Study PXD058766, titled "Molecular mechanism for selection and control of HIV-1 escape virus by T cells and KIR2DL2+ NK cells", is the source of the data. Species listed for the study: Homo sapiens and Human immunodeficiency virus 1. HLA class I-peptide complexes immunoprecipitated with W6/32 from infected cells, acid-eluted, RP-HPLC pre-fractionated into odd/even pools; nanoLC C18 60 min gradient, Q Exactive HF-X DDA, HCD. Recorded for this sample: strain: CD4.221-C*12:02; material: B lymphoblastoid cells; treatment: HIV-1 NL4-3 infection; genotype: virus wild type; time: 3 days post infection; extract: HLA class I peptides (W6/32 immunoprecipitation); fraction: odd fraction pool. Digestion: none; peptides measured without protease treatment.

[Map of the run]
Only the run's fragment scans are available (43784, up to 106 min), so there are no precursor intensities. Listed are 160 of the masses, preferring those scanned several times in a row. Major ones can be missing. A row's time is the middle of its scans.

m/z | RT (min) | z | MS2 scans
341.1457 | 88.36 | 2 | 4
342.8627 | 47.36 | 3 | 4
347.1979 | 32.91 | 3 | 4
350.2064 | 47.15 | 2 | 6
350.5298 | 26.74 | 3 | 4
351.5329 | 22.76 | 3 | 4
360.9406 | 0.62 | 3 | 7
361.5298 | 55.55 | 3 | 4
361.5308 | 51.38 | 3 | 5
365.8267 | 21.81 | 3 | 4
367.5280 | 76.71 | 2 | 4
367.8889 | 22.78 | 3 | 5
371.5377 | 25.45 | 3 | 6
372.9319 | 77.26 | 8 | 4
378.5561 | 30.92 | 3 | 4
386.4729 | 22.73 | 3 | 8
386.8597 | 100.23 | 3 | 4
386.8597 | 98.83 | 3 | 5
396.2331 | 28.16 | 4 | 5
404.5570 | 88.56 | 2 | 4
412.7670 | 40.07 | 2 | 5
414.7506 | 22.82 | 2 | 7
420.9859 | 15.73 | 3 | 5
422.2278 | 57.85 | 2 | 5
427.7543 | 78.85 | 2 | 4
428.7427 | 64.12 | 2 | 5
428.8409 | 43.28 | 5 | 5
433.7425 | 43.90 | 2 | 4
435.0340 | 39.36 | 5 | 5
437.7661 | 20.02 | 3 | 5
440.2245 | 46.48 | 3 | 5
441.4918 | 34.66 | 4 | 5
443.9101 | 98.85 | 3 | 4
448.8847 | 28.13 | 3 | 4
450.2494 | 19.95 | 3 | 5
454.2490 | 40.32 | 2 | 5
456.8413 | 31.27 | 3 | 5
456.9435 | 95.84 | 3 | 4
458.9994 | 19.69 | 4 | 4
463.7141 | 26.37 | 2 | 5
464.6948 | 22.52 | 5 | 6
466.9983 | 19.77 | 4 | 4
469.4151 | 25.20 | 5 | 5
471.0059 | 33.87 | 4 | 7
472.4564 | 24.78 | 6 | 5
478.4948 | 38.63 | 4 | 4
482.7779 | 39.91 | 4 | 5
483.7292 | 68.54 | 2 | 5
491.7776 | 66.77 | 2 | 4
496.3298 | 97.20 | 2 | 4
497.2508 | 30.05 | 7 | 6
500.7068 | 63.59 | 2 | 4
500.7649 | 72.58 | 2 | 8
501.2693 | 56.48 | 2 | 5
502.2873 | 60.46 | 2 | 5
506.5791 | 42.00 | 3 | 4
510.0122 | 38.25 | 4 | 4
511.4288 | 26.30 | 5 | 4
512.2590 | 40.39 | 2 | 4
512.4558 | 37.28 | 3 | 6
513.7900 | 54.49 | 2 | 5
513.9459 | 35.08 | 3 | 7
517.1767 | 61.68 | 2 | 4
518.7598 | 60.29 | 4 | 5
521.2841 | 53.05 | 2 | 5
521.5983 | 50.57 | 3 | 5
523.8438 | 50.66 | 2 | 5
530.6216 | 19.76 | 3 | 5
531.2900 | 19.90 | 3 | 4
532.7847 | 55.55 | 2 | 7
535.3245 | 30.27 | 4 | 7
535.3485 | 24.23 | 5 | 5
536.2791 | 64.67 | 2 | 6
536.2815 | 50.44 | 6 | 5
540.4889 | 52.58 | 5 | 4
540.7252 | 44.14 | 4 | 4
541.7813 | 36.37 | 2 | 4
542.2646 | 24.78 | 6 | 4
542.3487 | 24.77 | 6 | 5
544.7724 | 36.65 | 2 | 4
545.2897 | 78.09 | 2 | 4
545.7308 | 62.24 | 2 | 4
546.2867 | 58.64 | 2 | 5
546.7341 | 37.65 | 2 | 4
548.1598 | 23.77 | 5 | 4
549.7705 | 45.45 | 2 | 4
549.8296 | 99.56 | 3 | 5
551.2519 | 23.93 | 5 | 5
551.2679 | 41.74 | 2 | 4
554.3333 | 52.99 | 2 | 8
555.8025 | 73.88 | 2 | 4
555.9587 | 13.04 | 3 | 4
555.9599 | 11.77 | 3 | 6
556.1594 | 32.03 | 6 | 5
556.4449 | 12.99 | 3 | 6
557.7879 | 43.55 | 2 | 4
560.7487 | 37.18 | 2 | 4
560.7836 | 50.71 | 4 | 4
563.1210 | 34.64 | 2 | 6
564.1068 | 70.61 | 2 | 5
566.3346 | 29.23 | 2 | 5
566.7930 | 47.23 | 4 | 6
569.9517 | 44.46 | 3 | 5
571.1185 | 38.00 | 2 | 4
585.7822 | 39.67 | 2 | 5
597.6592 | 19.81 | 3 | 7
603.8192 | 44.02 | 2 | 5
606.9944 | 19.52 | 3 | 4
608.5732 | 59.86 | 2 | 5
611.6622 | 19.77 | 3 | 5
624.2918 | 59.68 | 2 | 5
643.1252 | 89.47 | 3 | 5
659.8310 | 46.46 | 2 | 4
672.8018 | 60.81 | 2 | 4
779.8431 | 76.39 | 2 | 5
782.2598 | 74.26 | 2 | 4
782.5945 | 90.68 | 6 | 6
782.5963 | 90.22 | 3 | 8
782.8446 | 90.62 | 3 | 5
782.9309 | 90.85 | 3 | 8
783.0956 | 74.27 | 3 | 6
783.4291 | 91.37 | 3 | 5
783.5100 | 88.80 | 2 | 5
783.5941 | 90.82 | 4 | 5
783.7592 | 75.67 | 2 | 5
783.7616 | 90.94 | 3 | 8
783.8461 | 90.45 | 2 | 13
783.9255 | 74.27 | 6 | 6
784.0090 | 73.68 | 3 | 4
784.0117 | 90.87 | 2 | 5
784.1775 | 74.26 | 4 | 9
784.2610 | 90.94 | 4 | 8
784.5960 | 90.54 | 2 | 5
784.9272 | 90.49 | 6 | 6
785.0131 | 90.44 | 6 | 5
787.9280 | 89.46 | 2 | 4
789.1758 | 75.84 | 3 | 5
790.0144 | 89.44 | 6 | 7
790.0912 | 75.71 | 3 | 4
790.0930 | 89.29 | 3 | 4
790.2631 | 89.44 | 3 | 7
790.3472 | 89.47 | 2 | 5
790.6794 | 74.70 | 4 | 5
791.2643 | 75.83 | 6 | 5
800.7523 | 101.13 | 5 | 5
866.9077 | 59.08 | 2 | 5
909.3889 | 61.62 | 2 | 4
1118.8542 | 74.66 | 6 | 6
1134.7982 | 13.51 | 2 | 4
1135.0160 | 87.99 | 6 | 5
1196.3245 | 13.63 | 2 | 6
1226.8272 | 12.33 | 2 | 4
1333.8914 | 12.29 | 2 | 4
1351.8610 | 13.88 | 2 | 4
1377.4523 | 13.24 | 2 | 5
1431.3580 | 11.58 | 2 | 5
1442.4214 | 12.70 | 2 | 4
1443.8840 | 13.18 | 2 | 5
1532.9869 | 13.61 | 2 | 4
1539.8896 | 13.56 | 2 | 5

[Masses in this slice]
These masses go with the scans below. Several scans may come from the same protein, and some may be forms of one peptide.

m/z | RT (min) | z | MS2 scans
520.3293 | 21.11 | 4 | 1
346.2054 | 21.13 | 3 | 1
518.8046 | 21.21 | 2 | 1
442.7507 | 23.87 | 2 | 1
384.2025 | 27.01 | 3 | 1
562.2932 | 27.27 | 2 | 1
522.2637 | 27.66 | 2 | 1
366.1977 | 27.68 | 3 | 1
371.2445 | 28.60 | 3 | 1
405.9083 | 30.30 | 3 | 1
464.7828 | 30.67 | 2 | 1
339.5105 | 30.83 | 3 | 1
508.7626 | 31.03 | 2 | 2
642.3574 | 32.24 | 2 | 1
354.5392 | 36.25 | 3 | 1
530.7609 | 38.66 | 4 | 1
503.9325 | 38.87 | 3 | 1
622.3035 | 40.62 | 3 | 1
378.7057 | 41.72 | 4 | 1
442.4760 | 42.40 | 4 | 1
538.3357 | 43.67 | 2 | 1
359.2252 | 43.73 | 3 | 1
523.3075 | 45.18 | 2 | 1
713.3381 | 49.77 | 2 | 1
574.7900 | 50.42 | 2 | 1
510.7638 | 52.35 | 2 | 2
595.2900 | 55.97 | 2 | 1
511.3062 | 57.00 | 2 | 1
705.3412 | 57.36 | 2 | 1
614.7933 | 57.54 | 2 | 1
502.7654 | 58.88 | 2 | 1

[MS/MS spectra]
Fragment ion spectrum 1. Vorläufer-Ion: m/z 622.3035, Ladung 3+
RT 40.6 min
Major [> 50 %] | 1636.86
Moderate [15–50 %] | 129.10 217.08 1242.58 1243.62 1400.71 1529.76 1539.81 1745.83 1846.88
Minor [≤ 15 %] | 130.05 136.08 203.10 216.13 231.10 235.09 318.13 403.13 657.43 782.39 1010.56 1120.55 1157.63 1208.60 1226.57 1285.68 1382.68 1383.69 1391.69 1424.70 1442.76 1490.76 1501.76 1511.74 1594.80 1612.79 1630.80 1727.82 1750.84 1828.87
Candidate: SKKSLLSHEFQDETDT
How sure: firm, 99%
From: Carboxypeptidase D (CPD, O75976)
Assigned peaks: [(216.13, "b2"), (217.08, "y2-H2O"), (235.09, "y2"), (318.13, "y3-H2O"), (657.43, "b6"), (1010.56, "b9"), (1157.63, "b10"), (1285.68, "b11"), (1383.69, "b12-NH3"), (1400.71, "b12"), (1501.76, "a13"), (1511.74, "b13-H2O"), (1529.76, "b13"), (1612.79, "b14-H2O"), (1630.80, "b14"), (1727.82, "b15-H2O"), (1745.83, "b15")]

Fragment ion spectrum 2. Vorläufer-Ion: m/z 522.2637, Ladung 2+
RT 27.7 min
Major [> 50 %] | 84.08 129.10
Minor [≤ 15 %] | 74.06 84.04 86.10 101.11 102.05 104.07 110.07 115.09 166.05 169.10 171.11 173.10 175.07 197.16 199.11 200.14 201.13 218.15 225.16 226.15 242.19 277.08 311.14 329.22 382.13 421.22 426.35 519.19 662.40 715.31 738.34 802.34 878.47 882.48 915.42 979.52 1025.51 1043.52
Candidate: KLSPVHSEM(+15.99)
How sure: firm, 99%
From: Histone-lysine N-methyltransferase ASH1L (ASH1L, Q9NR48)
Assigned peaks: [(84.04, "imm. E-H2O"), (84.08, "imm. K-NH3"), (86.10, "imm. L/I"), (101.11, "a1"), (102.05, "imm. E"), (110.07, "imm. H"), (166.05, "y1"), (225.16, "b2-NH3"), (242.19, "b2"), (277.08, "y2-H2O"), (329.22, "b3"), (382.13, "y3"), (519.19, "y4"), (662.40, "b6"), (715.31, "y6"), (738.34, "y7-CH4SO"), (802.34, "y7"), (878.47, "b8"), (915.42, "y8"), (1043.52, "precursor")]

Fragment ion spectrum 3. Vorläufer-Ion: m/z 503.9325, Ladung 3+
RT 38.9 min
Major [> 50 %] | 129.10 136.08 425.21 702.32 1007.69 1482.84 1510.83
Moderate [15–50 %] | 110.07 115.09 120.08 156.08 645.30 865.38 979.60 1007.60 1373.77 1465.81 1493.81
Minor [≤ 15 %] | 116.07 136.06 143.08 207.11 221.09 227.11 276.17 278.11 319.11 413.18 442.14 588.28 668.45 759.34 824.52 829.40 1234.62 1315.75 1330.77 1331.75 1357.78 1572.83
Candidate: FKYLAKAYASNHP
How sure: good, 85%
Alternatives: something unlisted - speculative, 15%
From: Carboxypeptidase D (CPD, O75976)
Assigned peaks: [(110.07, "imm. H"), (116.07, "y1"), (120.08, "imm. F"), (136.08, "imm. Y"), (276.17, "b2"), (759.34, "y7"), (1234.62, "y11")]

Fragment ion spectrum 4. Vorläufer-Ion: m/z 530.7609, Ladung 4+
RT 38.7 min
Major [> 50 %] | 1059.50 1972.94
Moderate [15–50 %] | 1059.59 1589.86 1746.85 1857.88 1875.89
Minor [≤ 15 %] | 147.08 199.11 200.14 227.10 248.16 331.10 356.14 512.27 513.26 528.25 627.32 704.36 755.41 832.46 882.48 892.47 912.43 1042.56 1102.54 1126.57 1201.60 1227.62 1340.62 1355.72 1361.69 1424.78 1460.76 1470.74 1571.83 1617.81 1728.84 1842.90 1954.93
Candidate: FPEEFDKTSFHKVRHSE
How sure: firm, 99%
From: N-acetylglucosamine-1-phosphotransferase subunits alpha/beta (GNPTAB, Q3T906)
Assigned peaks: [(199.11, "int. PE-CO"), (227.10, "int. PE"), (356.14, "int. PEE"), (528.25, "y4"), (627.32, "y5"), (755.41, "y6"), (892.47, "y7"), (1126.57, "y9"), (1227.62, "y10"), (1355.72, "y11"), (1470.74, "y12"), (1617.81, "y13"), (1728.84, "y14-H2O"), (1746.85, "y14"), (1857.88, "y15-H2O"), (1875.89, "y15"), (1972.94, "b16")]

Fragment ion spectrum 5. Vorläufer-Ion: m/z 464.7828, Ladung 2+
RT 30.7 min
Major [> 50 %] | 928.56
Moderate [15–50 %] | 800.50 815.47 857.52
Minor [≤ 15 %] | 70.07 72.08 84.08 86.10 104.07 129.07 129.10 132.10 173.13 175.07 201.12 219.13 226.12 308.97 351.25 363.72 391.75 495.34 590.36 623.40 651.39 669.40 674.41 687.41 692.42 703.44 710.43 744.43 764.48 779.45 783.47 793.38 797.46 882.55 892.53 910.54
Candidate: AGPLRKSSL
How sure: firm, 99%
From: Rho GTPase-activating protein 4 (ARHGAP4, P98171)
Assigned peaks: [(70.07, "imm. P"), (84.08, "imm. K-NH3"), (86.10, "imm. L/I"), (129.07, "b2"), (132.10, "y1"), (175.07, "int. SS"), (201.12, "y2-H2O"), (219.13, "y2"), (226.12, "b3"), (391.75, "y7-H2O++"), (495.34, "int. PLRK"), (590.36, "y5"), (623.40, "b6"), (669.40, "int. PLRKSS"), (692.42, "b7-H2O"), (703.44, "y6"), (710.43, "b7"), (779.45, "b8-H2O"), (783.47, "y7-NH3"), (797.46, "b8"), (800.50, "y7"), (857.52, "y8"), (928.56, "precursor")]

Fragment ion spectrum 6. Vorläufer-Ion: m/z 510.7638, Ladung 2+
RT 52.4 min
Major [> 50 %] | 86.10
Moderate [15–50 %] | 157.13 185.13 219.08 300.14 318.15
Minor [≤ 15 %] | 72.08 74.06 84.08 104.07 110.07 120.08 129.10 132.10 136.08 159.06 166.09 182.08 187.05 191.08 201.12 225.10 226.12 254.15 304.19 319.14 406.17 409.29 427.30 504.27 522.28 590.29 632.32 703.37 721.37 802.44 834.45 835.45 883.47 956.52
Candidate: M(+15.99)AVLAISHY
How sure: firm, 99%
From: Tyrosine-protein kinase JAK1 (JAK1, P23458)
Assigned peaks: [(72.08, "imm. V"), (86.10, "imm. L/I"), (110.07, "imm. H"), (136.08, "imm. Y"), (157.13, "int. LA-CO"), (182.08, "y1"), (185.13, "int. LA"), (191.08, "a2"), (201.12, "int. IS"), (219.08, "b2"), (225.10, "int. SH"), (254.15, "b3-CH4SO"), (300.14, "b3-H2O"), (318.15, "b3"), (319.14, "y2"), (406.17, "y3"), (590.29, "y5"), (703.37, "y6"), (802.44, "y7")]

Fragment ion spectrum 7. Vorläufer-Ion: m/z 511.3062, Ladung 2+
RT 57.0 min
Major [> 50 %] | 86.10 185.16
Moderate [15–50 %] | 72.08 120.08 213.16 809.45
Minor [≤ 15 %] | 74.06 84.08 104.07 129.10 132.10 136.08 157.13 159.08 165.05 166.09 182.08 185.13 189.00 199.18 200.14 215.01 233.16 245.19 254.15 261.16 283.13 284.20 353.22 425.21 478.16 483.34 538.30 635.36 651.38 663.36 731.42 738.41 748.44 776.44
Candidate: VIASIISRY
How sure: firm, 99%
From: Transcription termination factor 1, mitochondrial (MTERF1, Q99551)
Assigned peaks: [(72.08, "imm. V"), (86.10, "imm. L/I"), (136.08, "imm. Y"), (157.13, "int. IA-CO"), (159.08, "int. AS"), (182.08, "y1"), (185.13, "int. IA"), (185.16, "a2"), (213.16, "b2"), (284.20, "b3"), (353.22, "b4-H2O"), (425.21, "y3"), (538.30, "y4"), (651.38, "y5"), (738.41, "y6"), (809.45, "y7")]

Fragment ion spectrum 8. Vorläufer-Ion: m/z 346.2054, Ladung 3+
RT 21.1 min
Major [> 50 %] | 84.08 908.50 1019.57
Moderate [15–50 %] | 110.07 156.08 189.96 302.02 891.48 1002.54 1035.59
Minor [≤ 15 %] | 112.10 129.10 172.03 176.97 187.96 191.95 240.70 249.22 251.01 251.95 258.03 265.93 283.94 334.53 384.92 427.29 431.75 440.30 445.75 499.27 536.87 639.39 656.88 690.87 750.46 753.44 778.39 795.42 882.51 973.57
Candidate: KIRSPGKNH
How sure: firm, 98%
From: FMR1-interacting protein NUFIP1 (NUFIP1, Q9UHK0)
Assigned peaks: [(84.08, "imm. K-NH3"), (110.07, "imm. H"), (156.08, "y1"), (445.75, "y8-H2O++"), (639.39, "b6"), (750.46, "b7-NH3"), (778.39, "y7-NH3"), (795.42, "y7"), (891.48, "y8-NH3"), (908.50, "y8")]

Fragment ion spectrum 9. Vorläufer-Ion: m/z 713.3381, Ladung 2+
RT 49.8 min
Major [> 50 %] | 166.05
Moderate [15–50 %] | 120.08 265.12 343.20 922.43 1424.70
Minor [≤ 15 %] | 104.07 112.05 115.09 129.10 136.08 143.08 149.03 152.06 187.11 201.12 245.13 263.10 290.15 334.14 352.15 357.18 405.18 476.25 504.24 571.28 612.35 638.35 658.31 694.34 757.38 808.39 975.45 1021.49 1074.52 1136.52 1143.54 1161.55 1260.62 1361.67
Candidate: AAFDVNNKDVSVM(+15.99)
How sure: firm, 99%
From: Breakpoint cluster region protein (BCR, P11274)
Assigned peaks: [(115.09, "a2"), (120.08, "imm. F"), (143.08, "b2"), (166.05, "y1"), (187.11, "int. VS"), (201.12, "y2-CH4SO"), (263.10, "int. FD"), (265.12, "y2"), (290.15, "b3"), (334.14, "y3-H2O"), (343.20, "int. KDV"), (352.15, "y3"), (405.18, "b4"), (476.25, "a5"), (504.24, "b5"), (694.34, "y6"), (808.39, "y7"), (922.43, "y8"), (975.45, "b9"), (1021.49, "y9"), (1074.52, "b10"), (1136.52, "y10"), (1143.54, "b11-H2O"), (1161.55, "b11"), (1260.62, "b12")]

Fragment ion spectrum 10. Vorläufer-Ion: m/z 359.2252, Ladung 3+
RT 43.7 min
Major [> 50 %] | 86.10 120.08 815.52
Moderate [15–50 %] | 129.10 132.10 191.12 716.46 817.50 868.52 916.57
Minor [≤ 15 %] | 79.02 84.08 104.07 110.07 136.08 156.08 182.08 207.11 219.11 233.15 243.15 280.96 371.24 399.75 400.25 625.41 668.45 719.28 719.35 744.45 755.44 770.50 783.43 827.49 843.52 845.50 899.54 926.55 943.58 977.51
Candidate: FAKRQLVTL
How sure: firm, 98%
From: Serine/threonine-protein phosphatase PP1-alpha catalytic subunit (PPP1CA, P62136) (or a close relative)
Assigned peaks: [(84.08, "imm. K-NH3"), (86.10, "imm. L/I"), (120.08, "imm. F"), (132.10, "y1"), (191.12, "a2"), (219.11, "b2"), (233.15, "y2"), (243.15, "b4-H2O++"), (716.46, "a6"), (744.45, "b6"), (815.52, "a7"), (843.52, "b7"), (926.55, "b8-H2O")]

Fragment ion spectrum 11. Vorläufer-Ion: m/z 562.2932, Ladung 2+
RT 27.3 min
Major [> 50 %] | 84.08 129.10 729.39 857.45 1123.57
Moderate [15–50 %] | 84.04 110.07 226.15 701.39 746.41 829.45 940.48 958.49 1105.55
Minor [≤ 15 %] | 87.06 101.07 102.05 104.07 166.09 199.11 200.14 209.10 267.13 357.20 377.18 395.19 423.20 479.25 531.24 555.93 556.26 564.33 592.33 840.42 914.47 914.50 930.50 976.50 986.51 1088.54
Candidate: HARNIHQTF
How sure: firm, 99%
From: Protein CIP2A (CIP2A, Q8TCG1)
Assigned peaks: [(84.04, "imm. Q-NH3"), (87.06, "imm. N"), (101.07, "imm. Q"), (110.07, "imm. H"), (166.09, "y1"), (209.10, "b2"), (267.13, "y2"), (377.18, "y3-H2O"), (395.19, "y3"), (479.25, "b4"), (564.33, "a5"), (592.33, "b5"), (701.39, "a6"), (729.39, "b6"), (829.45, "a7"), (840.42, "b7-NH3"), (857.45, "b7"), (930.50, "a8"), (940.48, "b8-H2O"), (958.49, "b8"), (986.51, "y8"), (1123.57, "precursor")]

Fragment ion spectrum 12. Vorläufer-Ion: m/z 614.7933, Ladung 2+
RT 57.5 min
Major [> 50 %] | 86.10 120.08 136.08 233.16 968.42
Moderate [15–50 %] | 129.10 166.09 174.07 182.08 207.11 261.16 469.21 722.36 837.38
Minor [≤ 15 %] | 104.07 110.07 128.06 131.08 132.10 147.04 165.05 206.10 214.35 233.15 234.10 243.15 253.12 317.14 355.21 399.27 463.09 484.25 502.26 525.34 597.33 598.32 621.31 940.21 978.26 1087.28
Candidate: FIMDTGNQRF
How sure: firm, 99%
From: Amyloid beta precursor protein binding family B member 2 (APBB2, Q92870)
Assigned peaks: [(86.10, "imm. L/I"), (120.08, "imm. F"), (166.09, "y1"), (233.16, "a2"), (261.16, "b2"), (621.31, "y5"), (722.36, "y6"), (837.38, "y7"), (968.42, "y8")]

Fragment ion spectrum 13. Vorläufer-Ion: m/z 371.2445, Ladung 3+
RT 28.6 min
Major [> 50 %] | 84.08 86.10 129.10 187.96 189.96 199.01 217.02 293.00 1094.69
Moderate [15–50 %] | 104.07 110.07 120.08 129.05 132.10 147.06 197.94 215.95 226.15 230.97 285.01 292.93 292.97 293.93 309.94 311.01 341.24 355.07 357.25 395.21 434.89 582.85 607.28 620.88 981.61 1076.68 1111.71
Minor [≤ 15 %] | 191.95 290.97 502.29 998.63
Candidate: KQKEKIPKL
How sure: good, 85%
Alternatives: something unlisted - speculative, 15%
From: DNA polymerase zeta catalytic subunit (REV3L, O60673)
Assigned peaks: [(84.08, "imm. K-NH3"), (86.10, "imm. L/I"), (120.08, "b2-H2O++"), (132.10, "y1"), (357.25, "y3"), (1111.71, "precursor")]

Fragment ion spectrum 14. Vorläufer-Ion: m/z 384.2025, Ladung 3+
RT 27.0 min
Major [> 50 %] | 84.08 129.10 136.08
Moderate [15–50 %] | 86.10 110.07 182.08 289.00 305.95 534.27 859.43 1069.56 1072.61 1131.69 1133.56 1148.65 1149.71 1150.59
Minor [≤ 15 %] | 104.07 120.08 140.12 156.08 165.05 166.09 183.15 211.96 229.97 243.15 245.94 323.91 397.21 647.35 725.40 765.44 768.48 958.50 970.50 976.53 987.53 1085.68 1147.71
Candidate: KVM(+15.99)EIHSKY
How sure: tentative, 50%
Alternatives: KVM(+15.99)ELHKSY - tentative, 45%
More than one sequence is compatible with the scan.
From: Histone deacetylase 4 (HDAC4, P56524), if the peptide is right
Assigned peaks for the first candidate: [(84.08, "imm. K-NH3"), (86.10, "imm. L/I"), (110.07, "imm. H"), (136.08, "imm. Y"), (182.08, "y1"), (397.21, "y3"), (534.27, "y4"), (647.35, "y5"), (859.43, "y7-CH4SO"), (958.50, "y8-CH4SO"), (1150.59, "precursor")]

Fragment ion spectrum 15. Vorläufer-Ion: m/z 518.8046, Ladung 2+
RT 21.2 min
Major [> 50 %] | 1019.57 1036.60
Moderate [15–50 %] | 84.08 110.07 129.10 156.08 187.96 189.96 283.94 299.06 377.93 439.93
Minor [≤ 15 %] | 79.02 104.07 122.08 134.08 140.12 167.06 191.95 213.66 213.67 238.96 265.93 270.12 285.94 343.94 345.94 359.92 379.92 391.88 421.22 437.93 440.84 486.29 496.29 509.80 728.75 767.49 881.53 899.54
Candidate: KIRSPGKNH
How sure: good, 90%
From: FMR1-interacting protein NUFIP1 (NUFIP1, Q9UHK0)
Assigned peaks: [(84.08, "imm. K-NH3"), (110.07, "imm. H"), (156.08, "y1"), (270.12, "y2"), (509.80, "precursor-H2O++"), (767.49, "b7"), (881.53, "b8"), (1036.60, "precursor")]

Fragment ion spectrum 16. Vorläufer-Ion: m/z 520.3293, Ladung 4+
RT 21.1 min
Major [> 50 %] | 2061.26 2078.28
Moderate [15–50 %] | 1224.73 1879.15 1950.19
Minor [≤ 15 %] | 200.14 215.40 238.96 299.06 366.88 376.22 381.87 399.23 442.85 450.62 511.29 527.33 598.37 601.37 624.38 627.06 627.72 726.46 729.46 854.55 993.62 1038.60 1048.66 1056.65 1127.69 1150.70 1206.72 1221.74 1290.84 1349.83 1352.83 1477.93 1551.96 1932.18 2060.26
Candidate: KAGAAKAKKPAGAAKKPKKATG
How sure: firm, 99%
From: Histone H1.4 (H1-4, P10412)
Assigned peaks: [(200.14, "b2"), (376.22, "y4"), (399.23, "b5"), (450.62, "b15+++"), (527.33, "b6"), (598.37, "b7"), (601.37, "y6"), (627.06, "y20+++"), (726.46, "b8"), (729.46, "y7"), (854.55, "b9"), (993.62, "b21-NH3++"), (1056.65, "y11"), (1127.69, "y12"), (1150.70, "b13"), (1206.72, "y13-H2O"), (1221.74, "b14"), (1224.73, "y13"), (1349.83, "b15"), (1352.83, "y14"), (1477.93, "b16"), (1551.96, "y16"), (1879.15, "y20"), (1932.18, "y21-H2O"), (1950.19, "y21"), (2078.28, "precursor")]

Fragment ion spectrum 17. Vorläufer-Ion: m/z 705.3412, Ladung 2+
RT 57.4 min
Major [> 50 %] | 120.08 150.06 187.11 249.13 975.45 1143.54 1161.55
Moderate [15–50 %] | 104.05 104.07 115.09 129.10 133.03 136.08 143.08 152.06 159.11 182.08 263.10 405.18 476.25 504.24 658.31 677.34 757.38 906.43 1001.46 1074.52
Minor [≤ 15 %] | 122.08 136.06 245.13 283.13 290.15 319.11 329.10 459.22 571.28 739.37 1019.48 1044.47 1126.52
Against scan 9, this peptide measures about 15.99 Da lighter. The peaks in common include scan 9's b2, b3, b4, b5, b9, b10 and b11. Moved by the same mass: that scan's y1 to 150.06, y2 to 249.13, y8 to 906.43.
Candidate: AAFDVNNKDVSVM
How sure: firm, 99%
From: Breakpoint cluster region protein (BCR, P11274)
Assigned peaks: [(104.05, "imm. M"), (115.09, "a2"), (120.08, "imm. F"), (143.08, "b2"), (150.06, "y1"), (159.11, "int. VS-CO"), (187.11, "int. VS"), (249.13, "y2"), (263.10, "int. FD"), (290.15, "b3"), (405.18, "b4"), (476.25, "a5"), (504.24, "b5"), (906.43, "y8"), (975.45, "b9"), (1074.52, "b10"), (1143.54, "b11-H2O"), (1161.55, "b11")]

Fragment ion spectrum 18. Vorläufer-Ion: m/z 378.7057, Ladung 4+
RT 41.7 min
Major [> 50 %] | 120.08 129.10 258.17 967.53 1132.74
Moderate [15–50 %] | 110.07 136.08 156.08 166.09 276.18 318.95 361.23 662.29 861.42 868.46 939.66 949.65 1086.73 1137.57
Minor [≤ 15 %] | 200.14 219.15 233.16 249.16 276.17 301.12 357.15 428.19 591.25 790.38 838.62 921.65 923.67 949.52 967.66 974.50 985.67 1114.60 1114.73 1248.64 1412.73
Candidate: VFKYLAKAYASNH
How sure: firm, 99%
From: Carboxypeptidase D (CPD, O75976)
Assigned peaks: [(110.07, "imm. H"), (120.08, "imm. F"), (136.08, "imm. Y"), (156.08, "y1"), (219.15, "a2"), (357.15, "y3"), (428.19, "y4"), (591.25, "y5"), (662.29, "y6"), (790.38, "y7"), (861.42, "y8"), (974.50, "y9"), (1137.57, "y10"), (1248.64, "y11-NH3"), (1412.73, "y12")]

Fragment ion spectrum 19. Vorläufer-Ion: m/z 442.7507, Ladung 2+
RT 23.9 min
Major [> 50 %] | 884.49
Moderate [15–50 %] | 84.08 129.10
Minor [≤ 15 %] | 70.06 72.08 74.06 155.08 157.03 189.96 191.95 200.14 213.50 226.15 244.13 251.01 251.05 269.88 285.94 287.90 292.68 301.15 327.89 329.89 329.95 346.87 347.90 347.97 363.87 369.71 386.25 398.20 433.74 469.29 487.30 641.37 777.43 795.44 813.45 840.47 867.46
Candidate: RTKTPGPGA
How sure: firm, 99%
From: Small ribosomal subunit protein uS11 (RPS14, P62263)
Assigned peaks: [(70.06, "imm. P"), (74.06, "imm. T"), (84.08, "imm. K-NH3"), (244.13, "y3"), (292.68, "b5++"), (301.15, "y4"), (369.71, "b7++"), (386.25, "b3"), (398.20, "y5"), (433.74, "precursor-H2O++"), (469.29, "b4-H2O"), (487.30, "b4"), (641.37, "b6"), (777.43, "b8-H2O"), (795.44, "b8"), (884.49, "precursor")]

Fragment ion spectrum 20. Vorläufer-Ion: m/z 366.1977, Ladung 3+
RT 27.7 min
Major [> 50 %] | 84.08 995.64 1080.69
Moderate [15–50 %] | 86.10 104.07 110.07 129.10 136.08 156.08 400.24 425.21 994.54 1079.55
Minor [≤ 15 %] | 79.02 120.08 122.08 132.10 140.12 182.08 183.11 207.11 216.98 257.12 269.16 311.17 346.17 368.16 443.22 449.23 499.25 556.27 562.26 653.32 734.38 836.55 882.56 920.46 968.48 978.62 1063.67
Candidate: KAYYKSSHL
How sure: firm, 99%
From: Krueppel-like factor 16 (KLF16, Q9BXK1) (or a close relative)
Assigned peaks: [(84.08, "imm. K-NH3"), (86.10, "imm. L/I"), (110.07, "imm. H"), (132.10, "y1"), (136.08, "imm. Y"), (183.11, "b2-NH3"), (269.16, "y2"), (346.17, "b3-NH3"), (425.21, "y4-H2O"), (443.22, "y4"), (449.23, "y7++"), (734.38, "y6"), (968.48, "y8")]

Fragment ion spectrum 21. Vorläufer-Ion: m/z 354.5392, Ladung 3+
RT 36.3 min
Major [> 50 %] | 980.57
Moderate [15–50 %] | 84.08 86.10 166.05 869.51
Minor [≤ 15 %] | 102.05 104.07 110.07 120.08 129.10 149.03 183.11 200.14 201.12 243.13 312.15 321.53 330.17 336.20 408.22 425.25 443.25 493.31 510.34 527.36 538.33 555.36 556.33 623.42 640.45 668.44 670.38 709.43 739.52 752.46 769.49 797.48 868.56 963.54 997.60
Candidate: KAKNLIEVM(+15.99)
How sure: firm, 99%
From: Sorting and assembly machinery component 50 homolog (SAMM50, Q9Y512)
Assigned peaks: [(84.08, "imm. K-NH3"), (86.10, "imm. L/I"), (102.05, "imm. E"), (166.05, "y1"), (183.11, "b2-NH3"), (200.14, "b2"), (201.12, "y2-CH4SO"), (330.17, "y3-CH4SO"), (425.25, "b4-NH3"), (443.25, "y4-CH4SO"), (527.36, "a5"), (538.33, "b5-NH3"), (555.36, "b5"), (556.33, "y5-CH4SO"), (640.45, "a6"), (668.44, "b6"), (670.38, "y6-CH4SO"), (769.49, "a7"), (797.48, "b7"), (869.51, "y8-CH4SO")]

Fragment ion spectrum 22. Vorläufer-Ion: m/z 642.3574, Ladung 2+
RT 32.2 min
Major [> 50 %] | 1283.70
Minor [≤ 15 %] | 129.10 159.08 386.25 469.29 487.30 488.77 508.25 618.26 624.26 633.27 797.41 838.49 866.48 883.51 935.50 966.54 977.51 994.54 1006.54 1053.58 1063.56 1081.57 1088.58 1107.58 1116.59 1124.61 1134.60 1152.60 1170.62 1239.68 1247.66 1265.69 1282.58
Relative to scan 19, this peptide measures about 399.21 Da heavier. Recurring here: that scan's b3 and b4. Moved by the same mass: that scan's y5 to 797.41 (y9 here).
Candidate: RTKTPGPGAQSAL
How sure: firm, 99%
From: Small ribosomal subunit protein uS11 (RPS14, P62263)
Assigned peaks: [(386.25, "b3"), (469.29, "b4-H2O"), (487.30, "b4"), (488.77, "b10-H2O++"), (508.25, "int. PGPGAQ"), (797.41, "y9"), (838.49, "a9"), (866.48, "b9"), (966.54, "a10"), (977.51, "b10-NH3"), (994.54, "b10"), (1053.58, "a11"), (1063.56, "b11-H2O"), (1081.57, "b11"), (1124.61, "a12"), (1134.60, "b12-H2O"), (1152.60, "b12"), (1283.70, "precursor")]

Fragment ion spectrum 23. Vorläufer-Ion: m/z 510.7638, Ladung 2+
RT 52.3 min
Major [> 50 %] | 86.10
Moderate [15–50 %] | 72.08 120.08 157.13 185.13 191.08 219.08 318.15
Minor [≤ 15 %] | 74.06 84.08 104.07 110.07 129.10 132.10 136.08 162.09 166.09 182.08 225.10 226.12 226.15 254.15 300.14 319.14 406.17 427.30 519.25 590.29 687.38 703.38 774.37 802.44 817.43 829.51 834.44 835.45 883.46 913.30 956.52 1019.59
Same precursor as scan 6 and at about the same time. The peaks in common include scan 6's b2, b3, y1, y2, y3, y5, y6 and y7.
Candidate: M(+15.99)AVLAISHY
How sure: firm, 99%
From: Tyrosine-protein kinase JAK1 (JAK1, P23458)
Assigned peaks: [(72.08, "imm. V"), (86.10, "imm. L/I"), (110.07, "imm. H"), (136.08, "imm. Y"), (157.13, "int. LA-CO"), (182.08, "y1"), (185.13, "int. LA"), (191.08, "a2"), (219.08, "b2"), (225.10, "int. SH"), (254.15, "b3-CH4SO"), (300.14, "b3-H2O"), (318.15, "b3"), (319.14, "y2"), (406.17, "y3"), (519.25, "y4"), (590.29, "y5"), (703.38, "y6"), (802.44, "y7")]

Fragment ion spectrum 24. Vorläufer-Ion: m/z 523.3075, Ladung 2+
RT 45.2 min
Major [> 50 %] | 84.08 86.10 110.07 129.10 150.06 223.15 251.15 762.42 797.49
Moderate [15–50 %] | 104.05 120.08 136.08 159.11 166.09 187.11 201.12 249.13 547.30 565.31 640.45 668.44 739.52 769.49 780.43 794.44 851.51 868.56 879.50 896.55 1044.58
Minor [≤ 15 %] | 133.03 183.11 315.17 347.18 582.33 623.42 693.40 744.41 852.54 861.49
Against scan 21, the neutral mass is about 16.00 Da lighter. Shared peaks include scan 21's b6 and b7. Moved by the same mass: scan 21's y1 to 150.06.
Candidate: KAKNLIEVM
How sure: good, 90%
From: Sorting and assembly machinery component 50 homolog (SAMM50, Q9Y512)
Assigned peaks: [(84.08, "imm. K-NH3"), (86.10, "imm. L/I"), (104.05, "imm. M"), (150.06, "y1"), (183.11, "b2-NH3"), (249.13, "y2"), (640.45, "a6"), (668.44, "b6"), (769.49, "a7"), (797.49, "b7"), (868.56, "a8"), (896.55, "b8")]
Another precursor seems to contribute: HINSIKSVF (2+, m/z 522.80): y1 166.09, b2 251.15, b5 565.31, b6 693.40, b7 780.43, y7 794.44, b8 879.50

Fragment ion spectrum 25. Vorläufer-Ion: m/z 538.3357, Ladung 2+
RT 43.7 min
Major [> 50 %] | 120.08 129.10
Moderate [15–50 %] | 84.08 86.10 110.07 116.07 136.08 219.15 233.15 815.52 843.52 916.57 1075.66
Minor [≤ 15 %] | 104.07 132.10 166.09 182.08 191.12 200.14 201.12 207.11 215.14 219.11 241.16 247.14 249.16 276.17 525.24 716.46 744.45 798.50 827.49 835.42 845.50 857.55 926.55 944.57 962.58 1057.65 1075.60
Same neutral mass as scan 10, at another charge and at about the same time. Shared peaks include that scan's b2, b6, b7, y1 and y2.
Candidate: FAKRQLVTL
How sure: firm, 99%
From: Serine/threonine-protein phosphatase PP1-alpha catalytic subunit (PPP1CA, P62136) (or a close relative)
Assigned peaks: [(84.08, "imm. K-NH3"), (86.10, "imm. L/I"), (120.08, "imm. F"), (132.10, "y1"), (191.12, "a2"), (215.14, "y2-H2O"), (219.11, "b2"), (233.15, "y2"), (716.46, "a6"), (744.45, "b6"), (815.52, "a7"), (843.52, "b7"), (857.55, "y7"), (916.57, "a8"), (926.55, "b8-H2O"), (944.57, "b8"), (1075.66, "precursor")]

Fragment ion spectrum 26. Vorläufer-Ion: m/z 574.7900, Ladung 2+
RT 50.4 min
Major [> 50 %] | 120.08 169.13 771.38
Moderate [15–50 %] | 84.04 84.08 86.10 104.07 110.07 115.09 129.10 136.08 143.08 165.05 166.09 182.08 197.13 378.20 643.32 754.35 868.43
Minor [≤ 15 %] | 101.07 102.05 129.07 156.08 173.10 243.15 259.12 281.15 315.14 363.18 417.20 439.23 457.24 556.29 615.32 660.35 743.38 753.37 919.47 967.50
Candidate: KAQEWQPVY
How sure: firm, 99%
From: Tyrosine-protein kinase JAK1 (JAK1, P23458)
Assigned peaks: [(84.04, "imm. E-H2O"), (84.08, "imm. K-NH3"), (101.07, "imm. Q"), (102.05, "imm. E"), (136.08, "imm. Y"), (182.08, "y1"), (281.15, "y2"), (378.20, "y3"), (439.23, "b4-H2O"), (457.24, "b4"), (615.32, "a5"), (643.32, "b5"), (743.38, "a6"), (753.37, "b6-H2O"), (754.35, "b6-NH3"), (771.38, "b6"), (868.43, "b7"), (967.50, "b8")]

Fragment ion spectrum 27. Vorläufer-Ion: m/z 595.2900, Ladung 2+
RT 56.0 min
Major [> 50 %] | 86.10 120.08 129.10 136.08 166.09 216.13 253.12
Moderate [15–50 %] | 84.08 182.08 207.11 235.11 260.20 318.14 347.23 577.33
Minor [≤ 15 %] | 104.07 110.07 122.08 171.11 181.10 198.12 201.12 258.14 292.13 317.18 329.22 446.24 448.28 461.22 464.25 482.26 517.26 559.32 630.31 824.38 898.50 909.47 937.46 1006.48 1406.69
Candidate: GTKETSYGLSF
How sure: good, 90%
From: Sorting and assembly machinery component 50 homolog (SAMM50, Q9Y512)
Assigned peaks: [(84.08, "imm. K-NH3"), (86.10, "imm. L/I"), (120.08, "imm. F"), (136.08, "imm. Y"), (166.09, "y1"), (171.11, "int. GL"), (201.12, "int. LS"), (235.11, "y2-H2O"), (253.12, "y2"), (258.14, "int. KE"), (517.26, "b5"), (824.38, "b8"), (909.47, "a9"), (937.46, "b9"), (1006.48, "b10-H2O")]

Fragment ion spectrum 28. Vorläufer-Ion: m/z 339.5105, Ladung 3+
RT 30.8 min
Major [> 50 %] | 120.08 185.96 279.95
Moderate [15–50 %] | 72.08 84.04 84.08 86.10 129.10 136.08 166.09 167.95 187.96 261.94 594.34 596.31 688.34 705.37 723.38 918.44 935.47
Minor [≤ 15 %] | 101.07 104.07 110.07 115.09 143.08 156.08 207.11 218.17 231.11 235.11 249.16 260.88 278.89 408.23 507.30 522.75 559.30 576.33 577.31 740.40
Candidate: KAAHVSEQF
How sure: firm, 99%
From: Cullin-7 (CUL7, Q14999)
Assigned peaks: [(72.08, "imm. V"), (84.04, "imm. E-H2O"), (84.08, "imm. K-NH3"), (101.07, "imm. Q"), (110.07, "imm. H"), (120.08, "imm. F"), (166.09, "y1"), (408.23, "b4"), (507.30, "b5"), (576.33, "b6-H2O"), (577.31, "b6-NH3"), (594.34, "b6"), (705.37, "b7-H2O"), (723.38, "b7")]

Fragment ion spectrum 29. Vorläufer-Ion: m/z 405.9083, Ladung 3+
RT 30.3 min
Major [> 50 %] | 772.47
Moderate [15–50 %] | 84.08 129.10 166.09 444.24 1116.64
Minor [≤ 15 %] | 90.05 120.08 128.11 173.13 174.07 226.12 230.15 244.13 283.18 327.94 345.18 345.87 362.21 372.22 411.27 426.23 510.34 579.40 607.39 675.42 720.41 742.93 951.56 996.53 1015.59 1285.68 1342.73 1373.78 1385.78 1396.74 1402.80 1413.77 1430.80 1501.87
Candidate: VTKDPGKKPVF
How sure: firm, 99%
From: Histone-lysine N-methyltransferase ASH1L (ASH1L, Q9NR48)
Assigned peaks: [(84.08, "imm. K-NH3"), (120.08, "imm. F"), (166.09, "y1"), (173.13, "a2"), (230.15, "int. TK"), (244.13, "int. KD"), (283.18, "int. PGK"), (345.18, "int. TKD"), (362.21, "y3"), (411.27, "int. PGKK"), (426.23, "b4-H2O"), (444.24, "b4"), (607.39, "int. PGKKPV"), (675.42, "y6"), (772.47, "y7"), (951.56, "b9"), (1015.59, "y9"), (1116.64, "y10")]

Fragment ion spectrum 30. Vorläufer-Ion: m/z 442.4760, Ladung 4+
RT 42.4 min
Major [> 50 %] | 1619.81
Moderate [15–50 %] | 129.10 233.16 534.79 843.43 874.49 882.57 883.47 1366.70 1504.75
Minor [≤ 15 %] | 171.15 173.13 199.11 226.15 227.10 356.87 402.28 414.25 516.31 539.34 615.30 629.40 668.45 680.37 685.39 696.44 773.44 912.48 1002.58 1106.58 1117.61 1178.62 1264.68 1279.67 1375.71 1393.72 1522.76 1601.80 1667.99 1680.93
Compared with scan 4, this peptide measures about 353.14 Da lighter. Shifted by that mass: scan 4's y6 to 402.28 (y3 here), y7 to 539.34 (y4 here), y9 to 773.44 (y6 here), y10 to 874.49 (y7 here), y11 to 1002.58 (y8 here).
Candidate: FPEEFDKTSFHKVR
How sure: firm, 99%
From: N-acetylglucosamine-1-phosphotransferase subunits alpha/beta (GNPTAB, Q3T906)
Assigned peaks: [(199.11, "int. PE-CO"), (227.10, "int. PE"), (402.28, "y3"), (539.34, "y4"), (773.44, "y6"), (874.49, "y7"), (1002.58, "y8"), (1117.61, "y9"), (1264.68, "y10"), (1375.71, "y11-H2O"), (1393.72, "y11"), (1504.75, "y12-H2O"), (1522.76, "y12"), (1601.80, "y13-H2O"), (1619.81, "y13")]

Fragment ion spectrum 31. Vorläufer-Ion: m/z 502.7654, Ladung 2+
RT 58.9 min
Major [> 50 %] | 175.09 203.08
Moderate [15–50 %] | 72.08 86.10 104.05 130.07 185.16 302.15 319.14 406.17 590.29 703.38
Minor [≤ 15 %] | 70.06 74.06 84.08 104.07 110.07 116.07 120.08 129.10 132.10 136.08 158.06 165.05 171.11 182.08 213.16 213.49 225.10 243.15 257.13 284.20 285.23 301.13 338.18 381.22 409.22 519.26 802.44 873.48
Relative to scan 6, this peptide measures about 16.00 Da lighter. The peaks in common include scan 6's y1, y2, y3, y5, y6 and y7. Shifted by that mass: that scan's b2 to 203.08, b3 to 302.15.
Candidate: MAVLAISHY
How sure: firm, 99%
From: Tyrosine-protein kinase JAK1 (JAK1, P23458)
Assigned peaks: [(72.08, "imm. V"), (86.10, "imm. L/I"), (104.05, "imm. M"), (110.07, "imm. H"), (136.08, "imm. Y"), (171.11, "int. AV"), (175.09, "a2"), (182.08, "y1"), (185.16, "int. VL-CO"), (203.08, "b2"), (213.16, "int. VL"), (225.10, "int. SH"), (284.20, "int. AVL"), (301.13, "y2-H2O"), (302.15, "b3"), (319.14, "y2"), (338.18, "int. ISH"), (406.17, "y3"), (409.22, "int. AISH"), (519.26, "y4"), (590.29, "y5"), (703.38, "y6"), (802.44, "y7"), (873.48, "y8")]

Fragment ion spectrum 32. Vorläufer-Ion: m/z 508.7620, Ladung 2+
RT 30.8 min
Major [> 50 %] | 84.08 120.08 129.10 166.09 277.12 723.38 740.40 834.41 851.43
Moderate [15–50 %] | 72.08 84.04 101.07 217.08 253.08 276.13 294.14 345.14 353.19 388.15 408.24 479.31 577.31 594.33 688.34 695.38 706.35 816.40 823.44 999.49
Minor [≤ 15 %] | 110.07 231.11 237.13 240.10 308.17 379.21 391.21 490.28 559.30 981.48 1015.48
Same neutral mass as scan 28, in a different charge state and at about the same time. The peaks in common include that scan's b4, b6, b7 and y1.
Candidate: KAAHVSEQF
How sure: firm, 99%
From: Cullin-7 (CUL7, Q14999)
Assigned peaks: [(72.08, "imm. V"), (84.04, "imm. E-H2O"), (84.08, "imm. K-NH3"), (101.07, "imm. Q"), (110.07, "imm. H"), (120.08, "imm. F"), (166.09, "y1"), (217.08, "int. SE"), (237.13, "int. HV"), (276.13, "y2-H2O"), (277.12, "y2-NH3"), (294.14, "y2"), (308.17, "int. AHV"), (345.14, "int. SEQ"), (353.19, "b7-H2O++"), (379.21, "int. AAHV"), (391.21, "b4-NH3"), (408.24, "b4"), (490.28, "b5-NH3"), (577.31, "b6-NH3"), (594.33, "b6"), (695.38, "a7"), (706.35, "b7-NH3"), (723.38, "b7"), (823.44, "a8"), (834.41, "b8-NH3"), (851.43, "b8")]

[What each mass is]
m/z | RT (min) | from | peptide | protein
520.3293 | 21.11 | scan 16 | KAGAAKAKKPAGAAKKPKKATG | H1-4
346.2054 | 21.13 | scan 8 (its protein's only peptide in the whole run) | KIRSPGKNH | NUFIP1 (rests on one peptide)
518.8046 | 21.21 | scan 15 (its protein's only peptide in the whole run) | KIRSPGKNH | NUFIP1 (rests on one peptide)
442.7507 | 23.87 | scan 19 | RTKTPGPGA | RPS14
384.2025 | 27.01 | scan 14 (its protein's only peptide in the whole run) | KVM(+15.99)EIHSKY (uncertain) | HDAC4, if the peptide is right (rests on one peptide)
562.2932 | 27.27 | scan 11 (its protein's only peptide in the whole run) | HARNIHQTF | CIP2A (rests on one peptide)
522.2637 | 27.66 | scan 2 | KLSPVHSEM(+15.99) | ASH1L
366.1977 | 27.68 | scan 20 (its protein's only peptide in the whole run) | KAYYKSSHL | KLF16 (or a close relative) (rests on one peptide)
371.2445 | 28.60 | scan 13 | KQKEKIPKL | REV3L
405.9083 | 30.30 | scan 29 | VTKDPGKKPVF | ASH1L
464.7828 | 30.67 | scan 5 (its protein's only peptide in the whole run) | AGPLRKSSL | ARHGAP4 (rests on one peptide)
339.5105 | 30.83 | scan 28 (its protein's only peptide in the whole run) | KAAHVSEQF | CUL7 (rests on one peptide)
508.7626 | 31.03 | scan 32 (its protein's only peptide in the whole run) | KAAHVSEQF | CUL7 (rests on one peptide)
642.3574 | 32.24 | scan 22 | RTKTPGPGAQSAL | RPS14
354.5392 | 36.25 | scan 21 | KAKNLIEVM(+15.99) | SAMM50
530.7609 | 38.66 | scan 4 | FPEEFDKTSFHKVRHSE | GNPTAB
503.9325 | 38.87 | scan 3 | FKYLAKAYASNHP | CPD
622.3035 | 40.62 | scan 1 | SKKSLLSHEFQDETDT | CPD
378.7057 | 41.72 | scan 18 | VFKYLAKAYASNH | CPD
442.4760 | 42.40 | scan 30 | FPEEFDKTSFHKVR | GNPTAB
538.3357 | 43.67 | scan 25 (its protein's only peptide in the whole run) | FAKRQLVTL | PPP1CA (or a close relative) (rests on one peptide)
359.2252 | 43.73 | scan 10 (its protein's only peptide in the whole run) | FAKRQLVTL | PPP1CA (or a close relative) (rests on one peptide)
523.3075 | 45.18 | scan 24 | KAKNLIEVM | SAMM50
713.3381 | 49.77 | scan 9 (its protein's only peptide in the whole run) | AAFDVNNKDVSVM(+15.99) | BCR (rests on one peptide)
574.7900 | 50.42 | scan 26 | KAQEWQPVY | JAK1
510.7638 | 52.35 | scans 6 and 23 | M(+15.99)AVLAISHY | JAK1
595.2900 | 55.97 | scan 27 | GTKETSYGLSF | SAMM50
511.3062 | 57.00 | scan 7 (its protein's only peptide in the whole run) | VIASIISRY | MTERF1 (rests on one peptide)
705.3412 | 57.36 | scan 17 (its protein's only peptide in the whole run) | AAFDVNNKDVSVM | BCR (rests on one peptide)
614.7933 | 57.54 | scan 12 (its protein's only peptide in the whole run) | FIMDTGNQRF | APBB2 (rests on one peptide)
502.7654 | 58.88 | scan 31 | MAVLAISHY | JAK1

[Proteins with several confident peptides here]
- Scans 1, 3 and 18: 3 peptides of Carboxypeptidase D (CPD, O75976). These scans cover residues 287-300 and 1355-1370 of its 1380 residues.
- Scans 2 and 29: 2 peptides of Histone-lysine N-methyltransferase ASH1L (ASH1L, Q9NR48). These scans cover residues 177-185 and 283-293 of its 2969 residues.
- Scans 4 and 30: 2 peptides of N-acetylglucosamine-1-phosphotransferase subunits alpha/beta (GNPTAB, Q3T906). These scans cover residues 973-989 of its 1256 residues.
- Scans 6, 23, 26 and 31: 2 peptides of Tyrosine-protein kinase JAK1 (JAK1, P23458). These scans cover residues 192-200 and 560-568 of its 1154 residues.
- Scans 19 and 22: 2 peptides of Small ribosomal subunit protein uS11 (RPS14, P62263). These scans cover residues 104-116 of its 151 residues.
- Scans 21, 24 and 27: 2 peptides of Sorting and assembly machinery component 50 homolog (SAMM50, Q9Y512). These scans cover residues 72-80 and 166-176 of its 469 residues.